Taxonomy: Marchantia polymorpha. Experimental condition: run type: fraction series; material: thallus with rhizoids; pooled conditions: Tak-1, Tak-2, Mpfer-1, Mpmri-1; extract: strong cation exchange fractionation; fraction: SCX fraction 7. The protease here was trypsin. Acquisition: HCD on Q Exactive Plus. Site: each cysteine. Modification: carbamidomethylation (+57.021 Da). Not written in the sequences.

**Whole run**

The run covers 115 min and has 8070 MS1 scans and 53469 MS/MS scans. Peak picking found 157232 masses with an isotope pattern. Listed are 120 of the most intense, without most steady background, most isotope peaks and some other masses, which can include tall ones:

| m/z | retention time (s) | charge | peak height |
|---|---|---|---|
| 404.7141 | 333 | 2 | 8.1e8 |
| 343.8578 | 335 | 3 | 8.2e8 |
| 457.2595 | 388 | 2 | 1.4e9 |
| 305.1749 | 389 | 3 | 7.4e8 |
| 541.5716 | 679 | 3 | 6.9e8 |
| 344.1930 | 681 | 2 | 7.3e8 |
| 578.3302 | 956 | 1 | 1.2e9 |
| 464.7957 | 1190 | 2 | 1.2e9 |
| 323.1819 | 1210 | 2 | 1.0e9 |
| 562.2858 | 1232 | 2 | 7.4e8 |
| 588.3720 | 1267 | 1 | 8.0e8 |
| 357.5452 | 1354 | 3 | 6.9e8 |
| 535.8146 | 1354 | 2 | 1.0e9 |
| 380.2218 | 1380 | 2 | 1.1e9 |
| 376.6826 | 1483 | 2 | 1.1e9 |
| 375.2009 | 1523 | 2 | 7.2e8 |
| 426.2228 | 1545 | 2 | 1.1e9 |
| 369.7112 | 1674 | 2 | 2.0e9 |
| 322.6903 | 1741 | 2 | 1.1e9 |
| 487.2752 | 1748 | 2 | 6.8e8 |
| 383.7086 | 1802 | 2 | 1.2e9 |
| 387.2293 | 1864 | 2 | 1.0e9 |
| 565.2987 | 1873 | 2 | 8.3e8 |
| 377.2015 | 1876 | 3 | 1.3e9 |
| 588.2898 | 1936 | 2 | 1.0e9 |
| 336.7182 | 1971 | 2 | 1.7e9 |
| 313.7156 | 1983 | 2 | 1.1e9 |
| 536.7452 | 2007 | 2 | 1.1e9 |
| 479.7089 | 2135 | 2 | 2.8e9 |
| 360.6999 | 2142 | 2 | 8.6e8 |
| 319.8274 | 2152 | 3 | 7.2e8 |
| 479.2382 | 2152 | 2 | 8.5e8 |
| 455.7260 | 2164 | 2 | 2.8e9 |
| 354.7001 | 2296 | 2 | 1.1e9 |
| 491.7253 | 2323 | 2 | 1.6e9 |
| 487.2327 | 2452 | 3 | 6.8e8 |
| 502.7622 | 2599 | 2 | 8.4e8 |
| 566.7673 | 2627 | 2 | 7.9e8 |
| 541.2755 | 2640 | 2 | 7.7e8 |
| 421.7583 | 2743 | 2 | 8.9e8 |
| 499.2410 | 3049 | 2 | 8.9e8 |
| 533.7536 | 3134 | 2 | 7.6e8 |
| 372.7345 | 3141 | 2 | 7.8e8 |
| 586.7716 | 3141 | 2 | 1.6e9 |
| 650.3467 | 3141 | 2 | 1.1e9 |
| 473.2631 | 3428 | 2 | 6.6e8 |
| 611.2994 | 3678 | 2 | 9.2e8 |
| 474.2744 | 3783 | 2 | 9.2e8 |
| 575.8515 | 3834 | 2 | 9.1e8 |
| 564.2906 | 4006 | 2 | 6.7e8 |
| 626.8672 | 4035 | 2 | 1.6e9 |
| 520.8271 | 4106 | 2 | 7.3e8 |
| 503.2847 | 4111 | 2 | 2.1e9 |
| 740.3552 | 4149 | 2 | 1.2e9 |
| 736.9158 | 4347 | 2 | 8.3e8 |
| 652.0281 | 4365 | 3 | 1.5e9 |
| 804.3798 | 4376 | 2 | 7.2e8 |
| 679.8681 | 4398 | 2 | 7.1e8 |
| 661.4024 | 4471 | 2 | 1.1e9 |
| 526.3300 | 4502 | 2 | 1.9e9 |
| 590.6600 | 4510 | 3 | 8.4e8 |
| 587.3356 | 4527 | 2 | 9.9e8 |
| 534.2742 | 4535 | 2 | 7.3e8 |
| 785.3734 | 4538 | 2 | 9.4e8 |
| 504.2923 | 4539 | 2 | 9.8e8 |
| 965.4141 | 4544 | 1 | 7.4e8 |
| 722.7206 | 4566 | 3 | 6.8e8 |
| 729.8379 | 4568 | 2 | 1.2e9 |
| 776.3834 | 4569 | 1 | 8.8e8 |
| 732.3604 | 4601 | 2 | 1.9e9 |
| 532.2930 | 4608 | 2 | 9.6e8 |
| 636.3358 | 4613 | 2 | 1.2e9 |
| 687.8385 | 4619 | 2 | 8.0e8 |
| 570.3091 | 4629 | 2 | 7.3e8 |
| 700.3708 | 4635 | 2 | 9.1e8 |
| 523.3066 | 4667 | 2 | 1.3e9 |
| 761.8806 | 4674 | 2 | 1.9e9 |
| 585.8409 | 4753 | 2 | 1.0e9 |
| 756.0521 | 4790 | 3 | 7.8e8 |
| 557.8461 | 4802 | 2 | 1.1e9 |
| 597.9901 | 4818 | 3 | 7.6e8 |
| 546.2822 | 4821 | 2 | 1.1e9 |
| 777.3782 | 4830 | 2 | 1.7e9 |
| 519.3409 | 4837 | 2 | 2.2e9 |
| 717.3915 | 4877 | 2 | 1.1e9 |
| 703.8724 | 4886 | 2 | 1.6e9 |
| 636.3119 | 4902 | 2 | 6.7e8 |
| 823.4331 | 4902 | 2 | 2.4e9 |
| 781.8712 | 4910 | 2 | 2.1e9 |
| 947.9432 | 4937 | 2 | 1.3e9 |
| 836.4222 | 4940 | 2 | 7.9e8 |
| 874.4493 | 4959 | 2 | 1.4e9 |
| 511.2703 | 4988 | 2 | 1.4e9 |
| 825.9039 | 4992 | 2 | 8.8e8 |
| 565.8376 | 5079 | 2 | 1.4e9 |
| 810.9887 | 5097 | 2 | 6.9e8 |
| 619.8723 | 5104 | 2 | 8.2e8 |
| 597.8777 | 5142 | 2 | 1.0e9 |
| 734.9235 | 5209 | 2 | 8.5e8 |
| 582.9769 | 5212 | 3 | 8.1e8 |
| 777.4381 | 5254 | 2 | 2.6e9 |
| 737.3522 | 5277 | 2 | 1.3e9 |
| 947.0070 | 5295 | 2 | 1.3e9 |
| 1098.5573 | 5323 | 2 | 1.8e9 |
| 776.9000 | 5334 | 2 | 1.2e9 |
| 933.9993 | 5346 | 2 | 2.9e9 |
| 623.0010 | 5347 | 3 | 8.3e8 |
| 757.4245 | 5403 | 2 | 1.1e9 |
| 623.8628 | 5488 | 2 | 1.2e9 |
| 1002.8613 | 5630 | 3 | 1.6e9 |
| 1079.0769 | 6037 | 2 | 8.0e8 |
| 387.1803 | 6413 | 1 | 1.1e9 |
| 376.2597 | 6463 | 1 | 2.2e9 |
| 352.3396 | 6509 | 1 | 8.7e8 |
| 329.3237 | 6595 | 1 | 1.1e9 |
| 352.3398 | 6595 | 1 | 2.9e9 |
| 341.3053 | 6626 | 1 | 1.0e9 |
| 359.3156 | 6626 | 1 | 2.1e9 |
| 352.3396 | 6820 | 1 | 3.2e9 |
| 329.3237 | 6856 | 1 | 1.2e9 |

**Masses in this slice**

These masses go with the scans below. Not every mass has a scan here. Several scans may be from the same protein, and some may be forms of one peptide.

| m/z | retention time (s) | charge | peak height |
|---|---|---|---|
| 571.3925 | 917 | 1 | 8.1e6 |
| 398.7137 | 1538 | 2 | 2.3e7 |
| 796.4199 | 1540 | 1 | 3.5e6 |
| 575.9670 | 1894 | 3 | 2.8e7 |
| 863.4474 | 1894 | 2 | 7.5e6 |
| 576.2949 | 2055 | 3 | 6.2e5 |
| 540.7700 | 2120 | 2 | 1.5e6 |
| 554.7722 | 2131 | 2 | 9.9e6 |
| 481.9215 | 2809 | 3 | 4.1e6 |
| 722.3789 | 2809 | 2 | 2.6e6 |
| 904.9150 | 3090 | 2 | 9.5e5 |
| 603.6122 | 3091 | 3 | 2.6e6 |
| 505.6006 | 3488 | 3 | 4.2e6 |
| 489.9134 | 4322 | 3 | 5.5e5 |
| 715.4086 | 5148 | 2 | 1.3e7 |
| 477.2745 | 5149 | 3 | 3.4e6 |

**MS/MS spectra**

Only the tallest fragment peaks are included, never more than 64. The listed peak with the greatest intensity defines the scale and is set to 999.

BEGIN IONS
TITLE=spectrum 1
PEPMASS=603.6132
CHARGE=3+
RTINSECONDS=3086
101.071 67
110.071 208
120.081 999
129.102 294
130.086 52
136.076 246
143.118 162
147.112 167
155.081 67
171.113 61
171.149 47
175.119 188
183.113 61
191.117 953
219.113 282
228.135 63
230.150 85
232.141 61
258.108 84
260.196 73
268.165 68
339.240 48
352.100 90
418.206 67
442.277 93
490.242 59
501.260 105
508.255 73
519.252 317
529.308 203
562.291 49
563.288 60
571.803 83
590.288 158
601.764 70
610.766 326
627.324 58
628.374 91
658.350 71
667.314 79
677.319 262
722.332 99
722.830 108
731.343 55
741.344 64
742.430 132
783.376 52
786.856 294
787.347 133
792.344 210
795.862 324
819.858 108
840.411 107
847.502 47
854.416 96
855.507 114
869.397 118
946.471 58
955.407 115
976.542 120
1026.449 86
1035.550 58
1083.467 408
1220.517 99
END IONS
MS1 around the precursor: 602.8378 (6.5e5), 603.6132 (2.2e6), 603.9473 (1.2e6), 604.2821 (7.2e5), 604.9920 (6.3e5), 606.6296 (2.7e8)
Plausible peptides: {"AFEQIHGAYDSATNER": "99%"}
From: Ribosomal protein S35, mitochondrial (Mp_4g05070, A0AAF6B6I4)
Ion assignments: y(1) (175.119) | y(3) (418.206) | y(4) (519.252) | y(5) (590.288) | y(6) (677.319) | y(7) (792.344) | y(8) (955.407) | y(9) (1026.449) | y(10) (1083.467) | y(11) (1220.517) | y(11)^2 (610.766) | y(12)^2 (667.314) | y(13)^2 (731.343) | y(14)^2 (795.862) | y(15)^2 (869.397) | b(2) (219.113) | b(7) (783.376) | b(8) (854.416) | y(13)-H2O^2 (722.332) | y(13)-NH3^2 (722.830) | y(14)-H2O^2 (786.856) | y(14)-NH3^2 (787.347) | b(11)-NH3^2 (601.764) | a(2) (191.117) | internal EQ (258.108) | internal EQIH (508.255) | Q immonium (101.071) | H immonium (110.071) | F immonium (120.081) | Y immonium (136.076)

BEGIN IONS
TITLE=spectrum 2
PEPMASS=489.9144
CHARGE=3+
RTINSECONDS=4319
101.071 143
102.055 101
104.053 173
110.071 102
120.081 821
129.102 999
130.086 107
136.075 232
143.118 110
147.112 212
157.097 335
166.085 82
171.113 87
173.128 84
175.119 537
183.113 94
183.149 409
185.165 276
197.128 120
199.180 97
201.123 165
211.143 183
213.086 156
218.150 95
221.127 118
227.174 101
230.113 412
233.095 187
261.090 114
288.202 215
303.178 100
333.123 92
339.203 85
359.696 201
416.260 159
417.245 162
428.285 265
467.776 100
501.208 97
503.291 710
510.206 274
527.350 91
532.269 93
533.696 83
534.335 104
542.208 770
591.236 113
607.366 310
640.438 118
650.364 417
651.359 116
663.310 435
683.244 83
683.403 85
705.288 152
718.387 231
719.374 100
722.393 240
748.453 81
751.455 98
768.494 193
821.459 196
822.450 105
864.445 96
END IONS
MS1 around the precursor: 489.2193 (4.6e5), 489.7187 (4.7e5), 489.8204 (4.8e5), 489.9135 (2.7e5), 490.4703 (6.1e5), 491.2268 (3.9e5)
Plausible peptides: {"VM[Oxidation]GQSADLFSLQR": "99%"}
From: Uncharacterized protein (AXG93_3415s1180, A0A176WE90)
Ion assignments: y(1) (175.119) | y(2) (303.178) | y(3) (416.260) | y(4) (503.291) | y(5) (650.364) | b(7) (705.288) | b(2)-CH4SO (183.113) | b(5)-H2O (501.208) | internal M[Oxidation]GQ (333.123) | Q immonium (101.071) | M immonium (104.053) | F immonium (120.081)

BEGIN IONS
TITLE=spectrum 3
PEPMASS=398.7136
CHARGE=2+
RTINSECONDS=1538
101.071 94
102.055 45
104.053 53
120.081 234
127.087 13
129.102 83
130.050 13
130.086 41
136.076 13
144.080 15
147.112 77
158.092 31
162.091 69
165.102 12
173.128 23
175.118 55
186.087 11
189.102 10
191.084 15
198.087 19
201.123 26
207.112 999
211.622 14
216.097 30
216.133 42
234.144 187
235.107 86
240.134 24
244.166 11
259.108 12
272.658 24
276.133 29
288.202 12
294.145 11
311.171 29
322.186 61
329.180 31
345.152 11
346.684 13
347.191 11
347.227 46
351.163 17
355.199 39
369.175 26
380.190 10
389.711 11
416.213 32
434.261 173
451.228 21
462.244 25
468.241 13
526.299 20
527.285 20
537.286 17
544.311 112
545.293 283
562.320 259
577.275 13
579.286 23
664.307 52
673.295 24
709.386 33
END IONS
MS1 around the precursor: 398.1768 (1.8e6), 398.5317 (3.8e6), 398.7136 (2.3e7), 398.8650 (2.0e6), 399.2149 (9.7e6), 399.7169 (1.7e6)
Plausible peptides: {"SFQSLSK": "99%"}
From: Uncharacterized protein (AXG93_3415s1180, A0A176WE90)
Ion assignments: y(1) (147.112) | y(2) (234.144) | y(3) (347.227) | y(4) (434.261) | y(5) (562.320) | y(6) (709.386) | y(6)^2 (355.199) | b(2) (235.107) | y(1)-H2O (129.102) | y(1)-NH3 (130.086) | y(2)-H2O (216.133) | y(5)-H2O (544.311) | y(5)-NH3 (545.293) | y(5)-H2O^2 (272.658) | y(6)-NH3^2 (346.684) | b(3)-H2O (345.152) | a(2) (207.112) | precursor-H2O^2 (389.711) | internal SL-CO (173.128) | internal QS-H2O (198.087) | internal SL (201.123) | internal QS (216.097) | internal FQ (276.133) | internal QSL-H2O (311.171) | internal QSL (329.180) | internal QSLS (416.213) | Q immonium (101.071) | F immonium (120.081)

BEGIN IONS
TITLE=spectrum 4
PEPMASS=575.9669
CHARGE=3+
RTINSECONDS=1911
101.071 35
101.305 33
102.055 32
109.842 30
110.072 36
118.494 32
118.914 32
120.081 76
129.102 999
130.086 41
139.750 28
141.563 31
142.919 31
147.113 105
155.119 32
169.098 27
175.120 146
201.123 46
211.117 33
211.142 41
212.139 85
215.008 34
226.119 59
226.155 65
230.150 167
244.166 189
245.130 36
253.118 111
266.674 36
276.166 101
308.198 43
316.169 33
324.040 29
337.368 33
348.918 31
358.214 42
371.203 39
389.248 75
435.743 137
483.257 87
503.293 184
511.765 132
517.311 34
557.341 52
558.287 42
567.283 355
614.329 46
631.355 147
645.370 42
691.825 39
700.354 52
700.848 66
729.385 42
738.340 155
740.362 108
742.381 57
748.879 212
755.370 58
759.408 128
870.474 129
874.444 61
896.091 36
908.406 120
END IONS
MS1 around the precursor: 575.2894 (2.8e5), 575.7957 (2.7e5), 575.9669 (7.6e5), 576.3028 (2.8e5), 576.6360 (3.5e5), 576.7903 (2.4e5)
Plausible peptides: {"TKPPLSNNDQQNLTR": "99%"}
From: Uncharacterized protein (AXG93_3415s1180, A0A176WE90)
Ion assignments: y(1) (175.120) | y(2) (276.166) | y(3) (389.248) | y(4) (503.293) | y(5) (631.355) | y(6) (759.408) | y(7) (874.444) | y(12)^2 (700.354) | y(13)^2 (748.879) | b(2) (230.150) | y(5)-NH3 (614.329) | y(6)-NH3 (742.381) | y(6)-H2O^2 (371.203) | y(12)-NH3^2 (691.825) | y(13)-NH3^2 (740.362) | b(2)-H2O (212.139) | internal PPL (308.198) | Q immonium (101.071)

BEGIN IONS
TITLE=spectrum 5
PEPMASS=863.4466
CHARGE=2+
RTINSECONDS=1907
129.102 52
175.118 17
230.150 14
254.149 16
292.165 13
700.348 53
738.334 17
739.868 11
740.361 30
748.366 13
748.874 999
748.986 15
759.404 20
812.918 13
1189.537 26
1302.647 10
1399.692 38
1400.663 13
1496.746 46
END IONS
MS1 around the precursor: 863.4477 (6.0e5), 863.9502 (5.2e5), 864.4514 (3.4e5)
The same neutral mass as scan 4, in a different charge state and at about the same time. Recurring here: that scan's b(2), y(1), y(6), y(12)^2 and y(13)^2.
Plausible peptides: {"TKPPLSNNDQQNLTR": "99%"}
From: Uncharacterized protein (AXG93_3415s1180, A0A176WE90)
Ion assignments: y(1) (175.118) | y(6) (759.404) | y(10) (1189.537) | y(11) (1302.647) | y(12) (1399.692) | y(12)^2 (700.348) | y(13) (1496.746) | y(13)^2 (748.874) | y(14)^2 (812.918) | b(2) (230.150) | y(13)-H2O^2 (739.868) | y(13)-NH3^2 (740.361)

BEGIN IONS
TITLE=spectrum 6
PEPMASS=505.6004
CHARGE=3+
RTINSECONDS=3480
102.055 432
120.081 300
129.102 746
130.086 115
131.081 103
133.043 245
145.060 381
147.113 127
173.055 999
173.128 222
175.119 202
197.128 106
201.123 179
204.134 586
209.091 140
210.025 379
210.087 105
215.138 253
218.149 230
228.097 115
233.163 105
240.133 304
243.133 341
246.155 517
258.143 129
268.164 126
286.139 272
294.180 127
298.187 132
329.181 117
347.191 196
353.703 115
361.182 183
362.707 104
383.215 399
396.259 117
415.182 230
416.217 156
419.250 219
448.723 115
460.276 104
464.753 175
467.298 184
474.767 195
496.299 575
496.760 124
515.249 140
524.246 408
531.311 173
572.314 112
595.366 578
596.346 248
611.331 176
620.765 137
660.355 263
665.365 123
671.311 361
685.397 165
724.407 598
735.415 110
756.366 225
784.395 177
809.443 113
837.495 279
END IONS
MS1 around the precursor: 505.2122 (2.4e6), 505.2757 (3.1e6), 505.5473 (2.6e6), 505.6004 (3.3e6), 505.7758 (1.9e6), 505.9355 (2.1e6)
Plausible peptides: {"KAPVAECVEAIEKA": "90%"}
From: Uncharacterized protein (AXG93_3415s1180, A0A176WE90)
Ion assignments: y(2) (218.149) | y(3) (347.191) | y(4) (460.276) | y(5) (531.311) | y(6) (660.355) | b(4) (396.259) | b(5) (467.298) | b(6) (596.346) | b(7) (756.366) | y(2)-NH3 (201.123) | y(3)-H2O (329.181) | E immonium (102.055) | C(cam) immonium (133.043)

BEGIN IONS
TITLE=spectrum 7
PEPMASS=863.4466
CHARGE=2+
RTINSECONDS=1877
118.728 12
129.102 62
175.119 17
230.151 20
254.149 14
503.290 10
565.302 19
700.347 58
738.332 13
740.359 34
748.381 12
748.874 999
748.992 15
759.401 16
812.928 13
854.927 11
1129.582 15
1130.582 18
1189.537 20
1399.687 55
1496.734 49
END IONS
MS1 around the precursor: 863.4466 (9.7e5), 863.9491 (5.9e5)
The same precursor as scan 5. The peaks in common include scan 5's y(1), y(6), y(10), y(12), y(12)^2, y(13), y(13)^2 and y(14)^2.
Plausible peptides: {"TKPPLSNNDQQNLTR": "99%"}
From: Uncharacterized protein (AXG93_3415s1180, A0A176WE90)
Ion assignments: y(1) (175.119) | y(4) (503.290) | y(6) (759.401) | y(10) (1189.537) | y(12) (1399.687) | y(12)^2 (700.347) | y(13) (1496.734) | y(13)^2 (748.874) | y(14)^2 (812.928) | b(2) (230.151) | y(13)-NH3^2 (740.359) | precursor-NH3^2 (854.927)

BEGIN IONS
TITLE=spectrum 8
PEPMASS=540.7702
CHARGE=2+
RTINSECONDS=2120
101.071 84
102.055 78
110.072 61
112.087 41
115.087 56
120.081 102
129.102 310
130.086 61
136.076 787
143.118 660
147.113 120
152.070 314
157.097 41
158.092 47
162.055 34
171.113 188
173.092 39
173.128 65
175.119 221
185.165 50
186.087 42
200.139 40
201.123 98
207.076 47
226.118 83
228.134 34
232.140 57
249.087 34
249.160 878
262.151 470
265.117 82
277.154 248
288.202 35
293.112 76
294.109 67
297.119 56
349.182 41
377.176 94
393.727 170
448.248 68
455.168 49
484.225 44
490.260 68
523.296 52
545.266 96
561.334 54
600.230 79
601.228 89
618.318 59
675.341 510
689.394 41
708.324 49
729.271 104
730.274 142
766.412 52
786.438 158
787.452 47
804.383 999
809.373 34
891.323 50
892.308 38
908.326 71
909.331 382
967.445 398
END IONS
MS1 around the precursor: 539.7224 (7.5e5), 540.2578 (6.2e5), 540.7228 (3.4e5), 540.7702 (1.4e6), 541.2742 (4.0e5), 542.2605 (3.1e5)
Plausible peptides: {"IYEGQLDSR": "99%"}
From: Uncharacterized protein (AXG93_3415s1180, A0A176WE90)
Ion assignments: y(1) (175.119) | y(2) (262.151) | y(3) (377.176) | y(4) (490.260) | y(5) (618.318) | y(6) (675.341) | y(7) (804.383) | y(8) (967.445) | y(8)^2 (484.225) | b(2) (277.154) | y(1)-NH3 (158.092) | a(2) (249.160) | internal GQ (186.087) | internal YE-CO (265.117) | internal YE (293.112) | Q immonium (101.071) | E immonium (102.055) | R-NH3 immonium (112.087) | Y immonium (136.076)

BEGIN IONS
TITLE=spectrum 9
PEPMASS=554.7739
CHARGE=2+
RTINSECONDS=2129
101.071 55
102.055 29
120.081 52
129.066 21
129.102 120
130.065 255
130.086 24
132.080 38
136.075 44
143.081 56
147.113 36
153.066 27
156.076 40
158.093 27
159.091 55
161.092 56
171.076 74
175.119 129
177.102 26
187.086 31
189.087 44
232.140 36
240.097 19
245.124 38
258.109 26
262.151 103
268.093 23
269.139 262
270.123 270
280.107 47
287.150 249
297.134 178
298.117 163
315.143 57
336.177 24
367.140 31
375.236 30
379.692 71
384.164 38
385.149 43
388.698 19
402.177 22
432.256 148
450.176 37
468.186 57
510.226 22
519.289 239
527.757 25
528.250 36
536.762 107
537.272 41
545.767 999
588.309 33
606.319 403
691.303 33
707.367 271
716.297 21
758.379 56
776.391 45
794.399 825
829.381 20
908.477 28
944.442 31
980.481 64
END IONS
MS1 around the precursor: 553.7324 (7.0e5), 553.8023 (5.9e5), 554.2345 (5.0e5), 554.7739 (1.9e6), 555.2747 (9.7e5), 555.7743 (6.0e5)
Plausible peptides: {"QWSTSSGISR": "99%"}
From: Uncharacterized protein (AXG93_3415s1180, A0A176WE90)
Ion assignments: y(1) (175.119) | y(2) (262.151) | y(3) (375.236) | y(4) (432.256) | y(5) (519.289) | y(6) (606.319) | y(7) (707.367) | y(8) (794.399) | y(9) (980.481) | b(2) (315.143) | b(3) (402.177) | y(1)-NH3 (158.093) | y(2)-NH3 (245.124) | y(6)-H2O (588.309) | y(8)-H2O (776.391) | y(8)-H2O^2 (388.698) | b(2)-H2O (297.134) | b(2)-NH3 (298.117) | b(3)-H2O (384.164) | b(3)-NH3 (385.149) | b(7)-H2O (716.297) | b(8)-H2O (829.381) | a(1) (101.071) | a(2) (287.150) | precursor-H2O^2 (545.767) | internal ST-CO (161.092) | internal ST-H2O (171.076) | internal ST (189.087) | W immonium (159.091)

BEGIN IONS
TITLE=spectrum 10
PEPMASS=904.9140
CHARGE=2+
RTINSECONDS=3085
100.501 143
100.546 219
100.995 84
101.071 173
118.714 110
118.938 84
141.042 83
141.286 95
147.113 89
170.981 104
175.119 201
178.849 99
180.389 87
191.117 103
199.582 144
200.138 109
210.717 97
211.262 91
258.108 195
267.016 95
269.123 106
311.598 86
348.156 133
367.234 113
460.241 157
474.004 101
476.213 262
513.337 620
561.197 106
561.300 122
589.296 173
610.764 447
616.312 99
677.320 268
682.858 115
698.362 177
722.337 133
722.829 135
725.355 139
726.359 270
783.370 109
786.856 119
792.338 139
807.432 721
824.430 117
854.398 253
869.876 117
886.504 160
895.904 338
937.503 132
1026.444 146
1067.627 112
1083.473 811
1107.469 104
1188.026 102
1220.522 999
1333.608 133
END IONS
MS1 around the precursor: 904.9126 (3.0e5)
Same neutral mass as scan 1, at another charge and at about the same time. The peaks in common include that scan's b(7), y(1), y(6), y(7), y(9), y(10), y(11) and y(11)^2.
Plausible peptides: {"AFEQIHGAYDSATNER": "99%"}
From: Ribosomal protein S35, mitochondrial (Mp_4g05070, A0AAF6B6I4)
Ion assignments: y(1) (175.119) | y(6) (677.320) | y(7) (792.338) | y(9) (1026.444) | y(10) (1083.473) | y(11) (1220.522) | y(11)^2 (610.764) | y(12) (1333.608) | b(3) (348.156) | b(4) (476.213) | b(5) (589.296) | b(6) (726.359) | b(7) (783.370) | y(13)-H2O^2 (722.337) | y(13)-NH3^2 (722.829) | y(14)-H2O^2 (786.856) | a(2) (191.117) | a(5) (561.300) | a(6) (698.362) | precursor-H2O^2 (895.904) | internal EQ (258.108) | Q immonium (101.071)

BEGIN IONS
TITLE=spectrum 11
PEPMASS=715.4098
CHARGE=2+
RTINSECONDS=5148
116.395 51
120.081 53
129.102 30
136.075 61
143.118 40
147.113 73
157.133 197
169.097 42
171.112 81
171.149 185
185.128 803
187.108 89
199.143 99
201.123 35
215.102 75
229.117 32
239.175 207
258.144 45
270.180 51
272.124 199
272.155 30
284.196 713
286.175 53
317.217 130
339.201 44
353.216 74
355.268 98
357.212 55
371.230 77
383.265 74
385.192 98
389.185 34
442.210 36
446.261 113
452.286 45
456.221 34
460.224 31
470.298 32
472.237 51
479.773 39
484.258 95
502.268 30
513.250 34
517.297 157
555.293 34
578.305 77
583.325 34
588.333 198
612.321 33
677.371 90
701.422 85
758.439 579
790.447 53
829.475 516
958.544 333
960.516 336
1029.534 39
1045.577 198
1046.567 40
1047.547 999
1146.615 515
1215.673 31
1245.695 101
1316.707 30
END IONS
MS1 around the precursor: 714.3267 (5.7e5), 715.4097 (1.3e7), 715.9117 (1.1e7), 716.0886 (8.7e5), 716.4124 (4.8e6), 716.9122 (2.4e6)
Plausible peptides: {"LAVVSMAGLAAEGLK": "99%"}
From: Uncharacterized protein (AXG93_3415s1180, A0A176WE90)
Ion assignments: y(1) (147.113) | y(3) (317.217) | y(4) (446.261) | y(5) (517.297) | y(6) (588.333) | y(7) (701.422) | y(8) (758.439) | y(9) (829.475) | y(10) (960.516) | y(11) (1047.547) | y(12) (1146.615) | b(2) (185.128) | b(3) (284.196) | b(4) (383.265) | b(5) (470.298) | y(1)-H2O (129.102) | y(11)-H2O (1029.534) | b(5)-H2O (452.286) | b(6)-H2O (583.325) | a(2) (157.133) | a(4) (355.268) | internal AV-CO (143.118) | internal VS-H2O (169.097) | internal AV (171.112) | internal VV-CO (171.149) | internal VS (187.108) | internal VV (199.143) | internal AVV (270.180) | internal VVS (286.175) | internal AVVS (357.212) | internal VSMA (389.185)
Looks chimeric with: DVGLSPAIVGAFQR, charge 2, m/z 715.39; its peaks: b(2) (215.102) | b(3) (272.124) | b(5) (472.237) | y(5) (578.305) | y(6) (677.371) | y(9) (958.544) | y(10) (1045.577) | y(12) (1215.673)

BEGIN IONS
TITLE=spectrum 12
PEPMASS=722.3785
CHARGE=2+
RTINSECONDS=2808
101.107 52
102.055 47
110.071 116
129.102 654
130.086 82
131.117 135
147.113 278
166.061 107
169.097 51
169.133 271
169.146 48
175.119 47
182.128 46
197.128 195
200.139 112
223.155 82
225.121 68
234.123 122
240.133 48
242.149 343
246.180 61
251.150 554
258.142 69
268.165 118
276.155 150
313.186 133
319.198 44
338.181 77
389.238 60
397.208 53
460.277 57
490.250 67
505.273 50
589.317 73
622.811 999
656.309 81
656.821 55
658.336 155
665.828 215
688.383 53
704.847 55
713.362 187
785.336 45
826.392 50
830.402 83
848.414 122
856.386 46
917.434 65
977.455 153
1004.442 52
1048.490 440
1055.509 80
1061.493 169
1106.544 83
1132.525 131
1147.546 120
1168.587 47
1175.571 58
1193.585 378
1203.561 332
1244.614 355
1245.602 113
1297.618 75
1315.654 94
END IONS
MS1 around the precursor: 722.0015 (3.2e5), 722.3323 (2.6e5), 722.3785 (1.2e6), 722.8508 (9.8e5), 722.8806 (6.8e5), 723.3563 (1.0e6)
Compared with scan 6, this peptide measures about 71.04 Da lighter. Moved by the same mass: scan 6's y(2) to 147.113 (y(1) here), y(3) to 276.155 (y(2) here), y(4) to 389.238 (y(3) here), y(5) to 460.277 (y(4) here), y(6) to 589.317 (y(5) here).
Plausible peptides: {"KAPVAECVEAIEK": "99%"}
From: Uncharacterized protein (AXG93_3415s1180, A0A176WE90)
Ion assignments: y(1) (147.113) | y(2) (276.155) | y(3) (389.238) | y(4) (460.277) | y(5) (589.317) | y(6) (688.383) | y(7) (848.414) | y(8) (977.455) | y(9) (1048.490) | y(10) (1147.546) | y(11) (1244.614) | y(11)^2 (622.811) | y(12) (1315.654) | y(12)^2 (658.336) | b(2) (200.139) | b(10) (1055.509) | b(11) (1168.587) | y(1)-H2O (129.102) | y(1)-NH3 (130.086) | y(2)-H2O (258.142) | y(7)-H2O (830.402) | b(2)-H2O (182.128) | a(1) (101.107) | precursor-H2O^2 (713.362) | internal AP (169.097) | internal PV-CO (169.133) | internal PV (197.128) | internal APV (268.165) | internal PVAE (397.208) | internal PVAECV (656.309) | E immonium (102.055)
Looks chimeric with: LQAAGSSGGSYFATK, charge 2, m/z 722.85; its peaks: b(2) (242.149) | b(3) (313.186) | y(3) (319.198) | y(9) (917.434) | y(11) (1061.493) | y(12) (1132.525) | y(13) (1203.561)

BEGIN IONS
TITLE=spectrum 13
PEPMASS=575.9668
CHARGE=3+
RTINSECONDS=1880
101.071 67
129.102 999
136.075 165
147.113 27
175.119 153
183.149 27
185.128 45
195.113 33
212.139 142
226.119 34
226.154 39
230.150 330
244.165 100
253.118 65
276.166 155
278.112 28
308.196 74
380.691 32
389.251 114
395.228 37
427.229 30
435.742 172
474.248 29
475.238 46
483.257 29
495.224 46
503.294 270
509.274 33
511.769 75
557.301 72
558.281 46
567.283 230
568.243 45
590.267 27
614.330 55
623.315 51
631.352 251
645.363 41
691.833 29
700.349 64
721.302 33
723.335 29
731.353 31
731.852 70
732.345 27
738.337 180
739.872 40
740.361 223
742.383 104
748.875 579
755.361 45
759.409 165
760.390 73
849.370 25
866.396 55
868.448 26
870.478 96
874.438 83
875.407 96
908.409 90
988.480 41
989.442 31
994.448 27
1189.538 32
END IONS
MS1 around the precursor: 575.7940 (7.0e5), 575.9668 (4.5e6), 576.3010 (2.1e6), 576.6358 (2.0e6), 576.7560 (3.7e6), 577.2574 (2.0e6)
Same neutral mass as scan 5, at another charge and at about the same time. Shared peaks include that scan's b(2), y(1), y(6), y(12)^2 and y(13)^2.
Plausible peptides: {"TKPPLSNNDQQNLTR": "99%"}
From: Uncharacterized protein (AXG93_3415s1180, A0A176WE90)
Ion assignments: y(1) (175.119) | y(2) (276.166) | y(3) (389.251) | y(4) (503.294) | y(5) (631.352) | y(6) (759.409) | y(7) (874.438) | y(8) (988.480) | y(12)^2 (700.349) | y(13)^2 (748.875) | b(2) (230.150) | y(5)-NH3 (614.330) | y(6)-NH3 (742.383) | y(12)-NH3^2 (691.833) | y(13)-H2O^2 (739.872) | y(13)-NH3^2 (740.361) | b(2)-H2O (212.139) | b(9)-H2O^2 (475.238) | internal PP (195.113) | internal KP (226.154) | internal PPL (308.196) | internal PPLS (395.228) | internal PPLSN (509.274) | internal PPLSNN (623.315) | Q immonium (101.071)

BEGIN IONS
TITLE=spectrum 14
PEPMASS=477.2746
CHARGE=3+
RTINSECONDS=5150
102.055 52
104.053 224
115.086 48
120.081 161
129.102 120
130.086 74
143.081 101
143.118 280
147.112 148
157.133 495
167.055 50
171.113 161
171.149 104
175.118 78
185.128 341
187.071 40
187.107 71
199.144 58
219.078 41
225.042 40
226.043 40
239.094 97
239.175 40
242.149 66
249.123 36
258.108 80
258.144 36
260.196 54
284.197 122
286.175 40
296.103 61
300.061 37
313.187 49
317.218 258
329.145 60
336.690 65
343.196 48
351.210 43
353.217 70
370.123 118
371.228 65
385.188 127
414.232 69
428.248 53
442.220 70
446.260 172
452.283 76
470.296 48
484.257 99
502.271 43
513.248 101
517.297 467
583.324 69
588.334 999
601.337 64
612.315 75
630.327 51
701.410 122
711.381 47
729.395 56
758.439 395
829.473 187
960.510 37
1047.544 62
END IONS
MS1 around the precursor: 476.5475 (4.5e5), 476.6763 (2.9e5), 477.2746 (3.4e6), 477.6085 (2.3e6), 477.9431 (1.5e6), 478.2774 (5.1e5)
Same neutral mass as scan 11, in a different charge state and at about the same time. The peaks in common include scan 11's y(3), y(4), y(5), y(6), y(8), y(9), y(10) and y(11).
Plausible peptides: {"LAVVSMAGLAAEGLK": "99%"}
From: Uncharacterized protein (AXG93_3415s1180, A0A176WE90)
Ion assignments: y(1) (147.112) | y(2) (260.196) | y(3) (317.218) | y(4) (446.260) | y(5) (517.297) | y(6) (588.334) | y(7)^2 (351.210) | y(8) (758.439) | y(9) (829.473) | y(10) (960.510) | y(11) (1047.544) | b(2) (185.128) | b(3) (284.197) | b(5) (470.296) | b(6) (601.337) | b(8) (729.395) | y(1)-H2O (129.102) | y(1)-NH3 (130.086) | y(4)-H2O (428.248) | b(5)-H2O (452.283) | b(6)-H2O (583.324) | b(8)-H2O (711.381) | a(2) (157.133) | internal AA-CO (115.086) | internal AA (143.081) | internal AV-CO (143.118) | internal AV (171.113) | internal VV-CO (171.149) | internal EG (187.071) | internal VS (187.107) | internal VV (199.144) | internal SM (219.078) | internal AGL (242.149) | internal AEG (258.108) | internal VVS (286.175) | internal AGLA (313.187) | internal AAEG (329.145) | E immonium (102.055) | M immonium (104.053)

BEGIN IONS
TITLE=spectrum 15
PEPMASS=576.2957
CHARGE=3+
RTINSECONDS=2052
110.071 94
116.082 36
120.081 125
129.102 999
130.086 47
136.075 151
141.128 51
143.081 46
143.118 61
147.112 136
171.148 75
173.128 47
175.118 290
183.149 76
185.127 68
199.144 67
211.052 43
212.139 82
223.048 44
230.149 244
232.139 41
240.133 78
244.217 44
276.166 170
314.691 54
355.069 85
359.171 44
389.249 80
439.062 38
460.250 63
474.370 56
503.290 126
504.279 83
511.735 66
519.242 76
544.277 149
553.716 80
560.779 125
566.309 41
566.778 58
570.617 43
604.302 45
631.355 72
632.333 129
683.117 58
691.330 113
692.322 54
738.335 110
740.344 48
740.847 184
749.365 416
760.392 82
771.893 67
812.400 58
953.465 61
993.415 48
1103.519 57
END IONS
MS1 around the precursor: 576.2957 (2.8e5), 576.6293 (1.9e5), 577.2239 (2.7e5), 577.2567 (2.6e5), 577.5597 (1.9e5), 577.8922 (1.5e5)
Against scan 4, this peptide measures about 0.99 Da heavier. Shared peaks include scan 4's b(2), y(1), y(2), y(3) and y(4). Shifted by that mass, divided by the ion's charge: scan 4's y(5) to 632.333, y(6) to 760.392, y(13)^2 to 749.365.
Plausible peptides: {"TKPPLSNNDQQ[Deamidated]NLTR": "55%", "TKPPLSNNDQQN[Deamidated]LTR": "30%", "TKPPLSNNDQ[Deamidated]QNLTR": "10%"}
These differ only in where the modification sits.
From: Uncharacterized protein (AXG93_3415s1180, A0A176WE90)
Ion assignments, assuming the first: y(1) (175.118) | y(2) (276.166) | y(3) (389.249) | y(4) (503.290) | y(5) (632.333) | y(6) (760.392) | y(13)^2 (749.365) | b(2) (230.149) | y(12)-NH3^2 (692.322) | y(13)-NH3^2 (740.847) | b(2)-H2O (212.139) | precursor-NH3^3 (570.617)

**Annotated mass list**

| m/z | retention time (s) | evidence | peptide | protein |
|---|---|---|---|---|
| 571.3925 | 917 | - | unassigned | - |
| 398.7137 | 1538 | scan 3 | SFQSLSK | Uncharacterized protein (A0A176WE90) |
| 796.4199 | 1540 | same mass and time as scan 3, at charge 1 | SFQSLSK | Uncharacterized protein (A0A176WE90) |
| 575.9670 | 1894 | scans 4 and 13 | TKPPLSNNDQQNLTR | Uncharacterized protein (A0A176WE90) |
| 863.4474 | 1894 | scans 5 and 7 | TKPPLSNNDQQNLTR | Uncharacterized protein (A0A176WE90) |
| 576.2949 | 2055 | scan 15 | TKPPLSNNDQQ[Deamidated]NLTR (site uncertain) | Uncharacterized protein (A0A176WE90) |
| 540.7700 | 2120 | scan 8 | IYEGQLDSR | Uncharacterized protein (A0A176WE90) |
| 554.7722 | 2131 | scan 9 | QWSTSSGISR | Uncharacterized protein (A0A176WE90) |
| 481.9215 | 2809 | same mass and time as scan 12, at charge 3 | KAPVAECVEAIEK | Uncharacterized protein (A0A176WE90) |
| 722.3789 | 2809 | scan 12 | KAPVAECVEAIEK | Uncharacterized protein (A0A176WE90) |
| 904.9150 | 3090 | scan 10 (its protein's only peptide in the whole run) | AFEQIHGAYDSATNER | Ribosomal protein S35, mitochondrial (A0AAF6B6I4) (rests on one peptide) |
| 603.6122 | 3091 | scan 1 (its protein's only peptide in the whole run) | AFEQIHGAYDSATNER | Ribosomal protein S35, mitochondrial (A0AAF6B6I4) (rests on one peptide) |
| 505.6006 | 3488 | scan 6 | KAPVAECVEAIEKA | Uncharacterized protein (A0A176WE90) |
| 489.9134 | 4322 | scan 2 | VM[Oxidation]GQSADLFSLQR | Uncharacterized protein (A0A176WE90) |
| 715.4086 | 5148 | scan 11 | LAVVSMAGLAAEGLK | Uncharacterized protein (A0A176WE90) |
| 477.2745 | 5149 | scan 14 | LAVVSMAGLAAEGLK | Uncharacterized protein (A0A176WE90) |

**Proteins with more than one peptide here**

- Scans 2, 3, 4, 5, 6, 7, 8, 9, 11, 12, 13, 14 and 15: 8 peptides of Uncharacterized protein (AXG93_3415s1180, A0A176WE90). These scans cover residues 55-61, 99-108, 245-253, 258-272, 276-288, 293-307 and 334-347 of its 347 residues.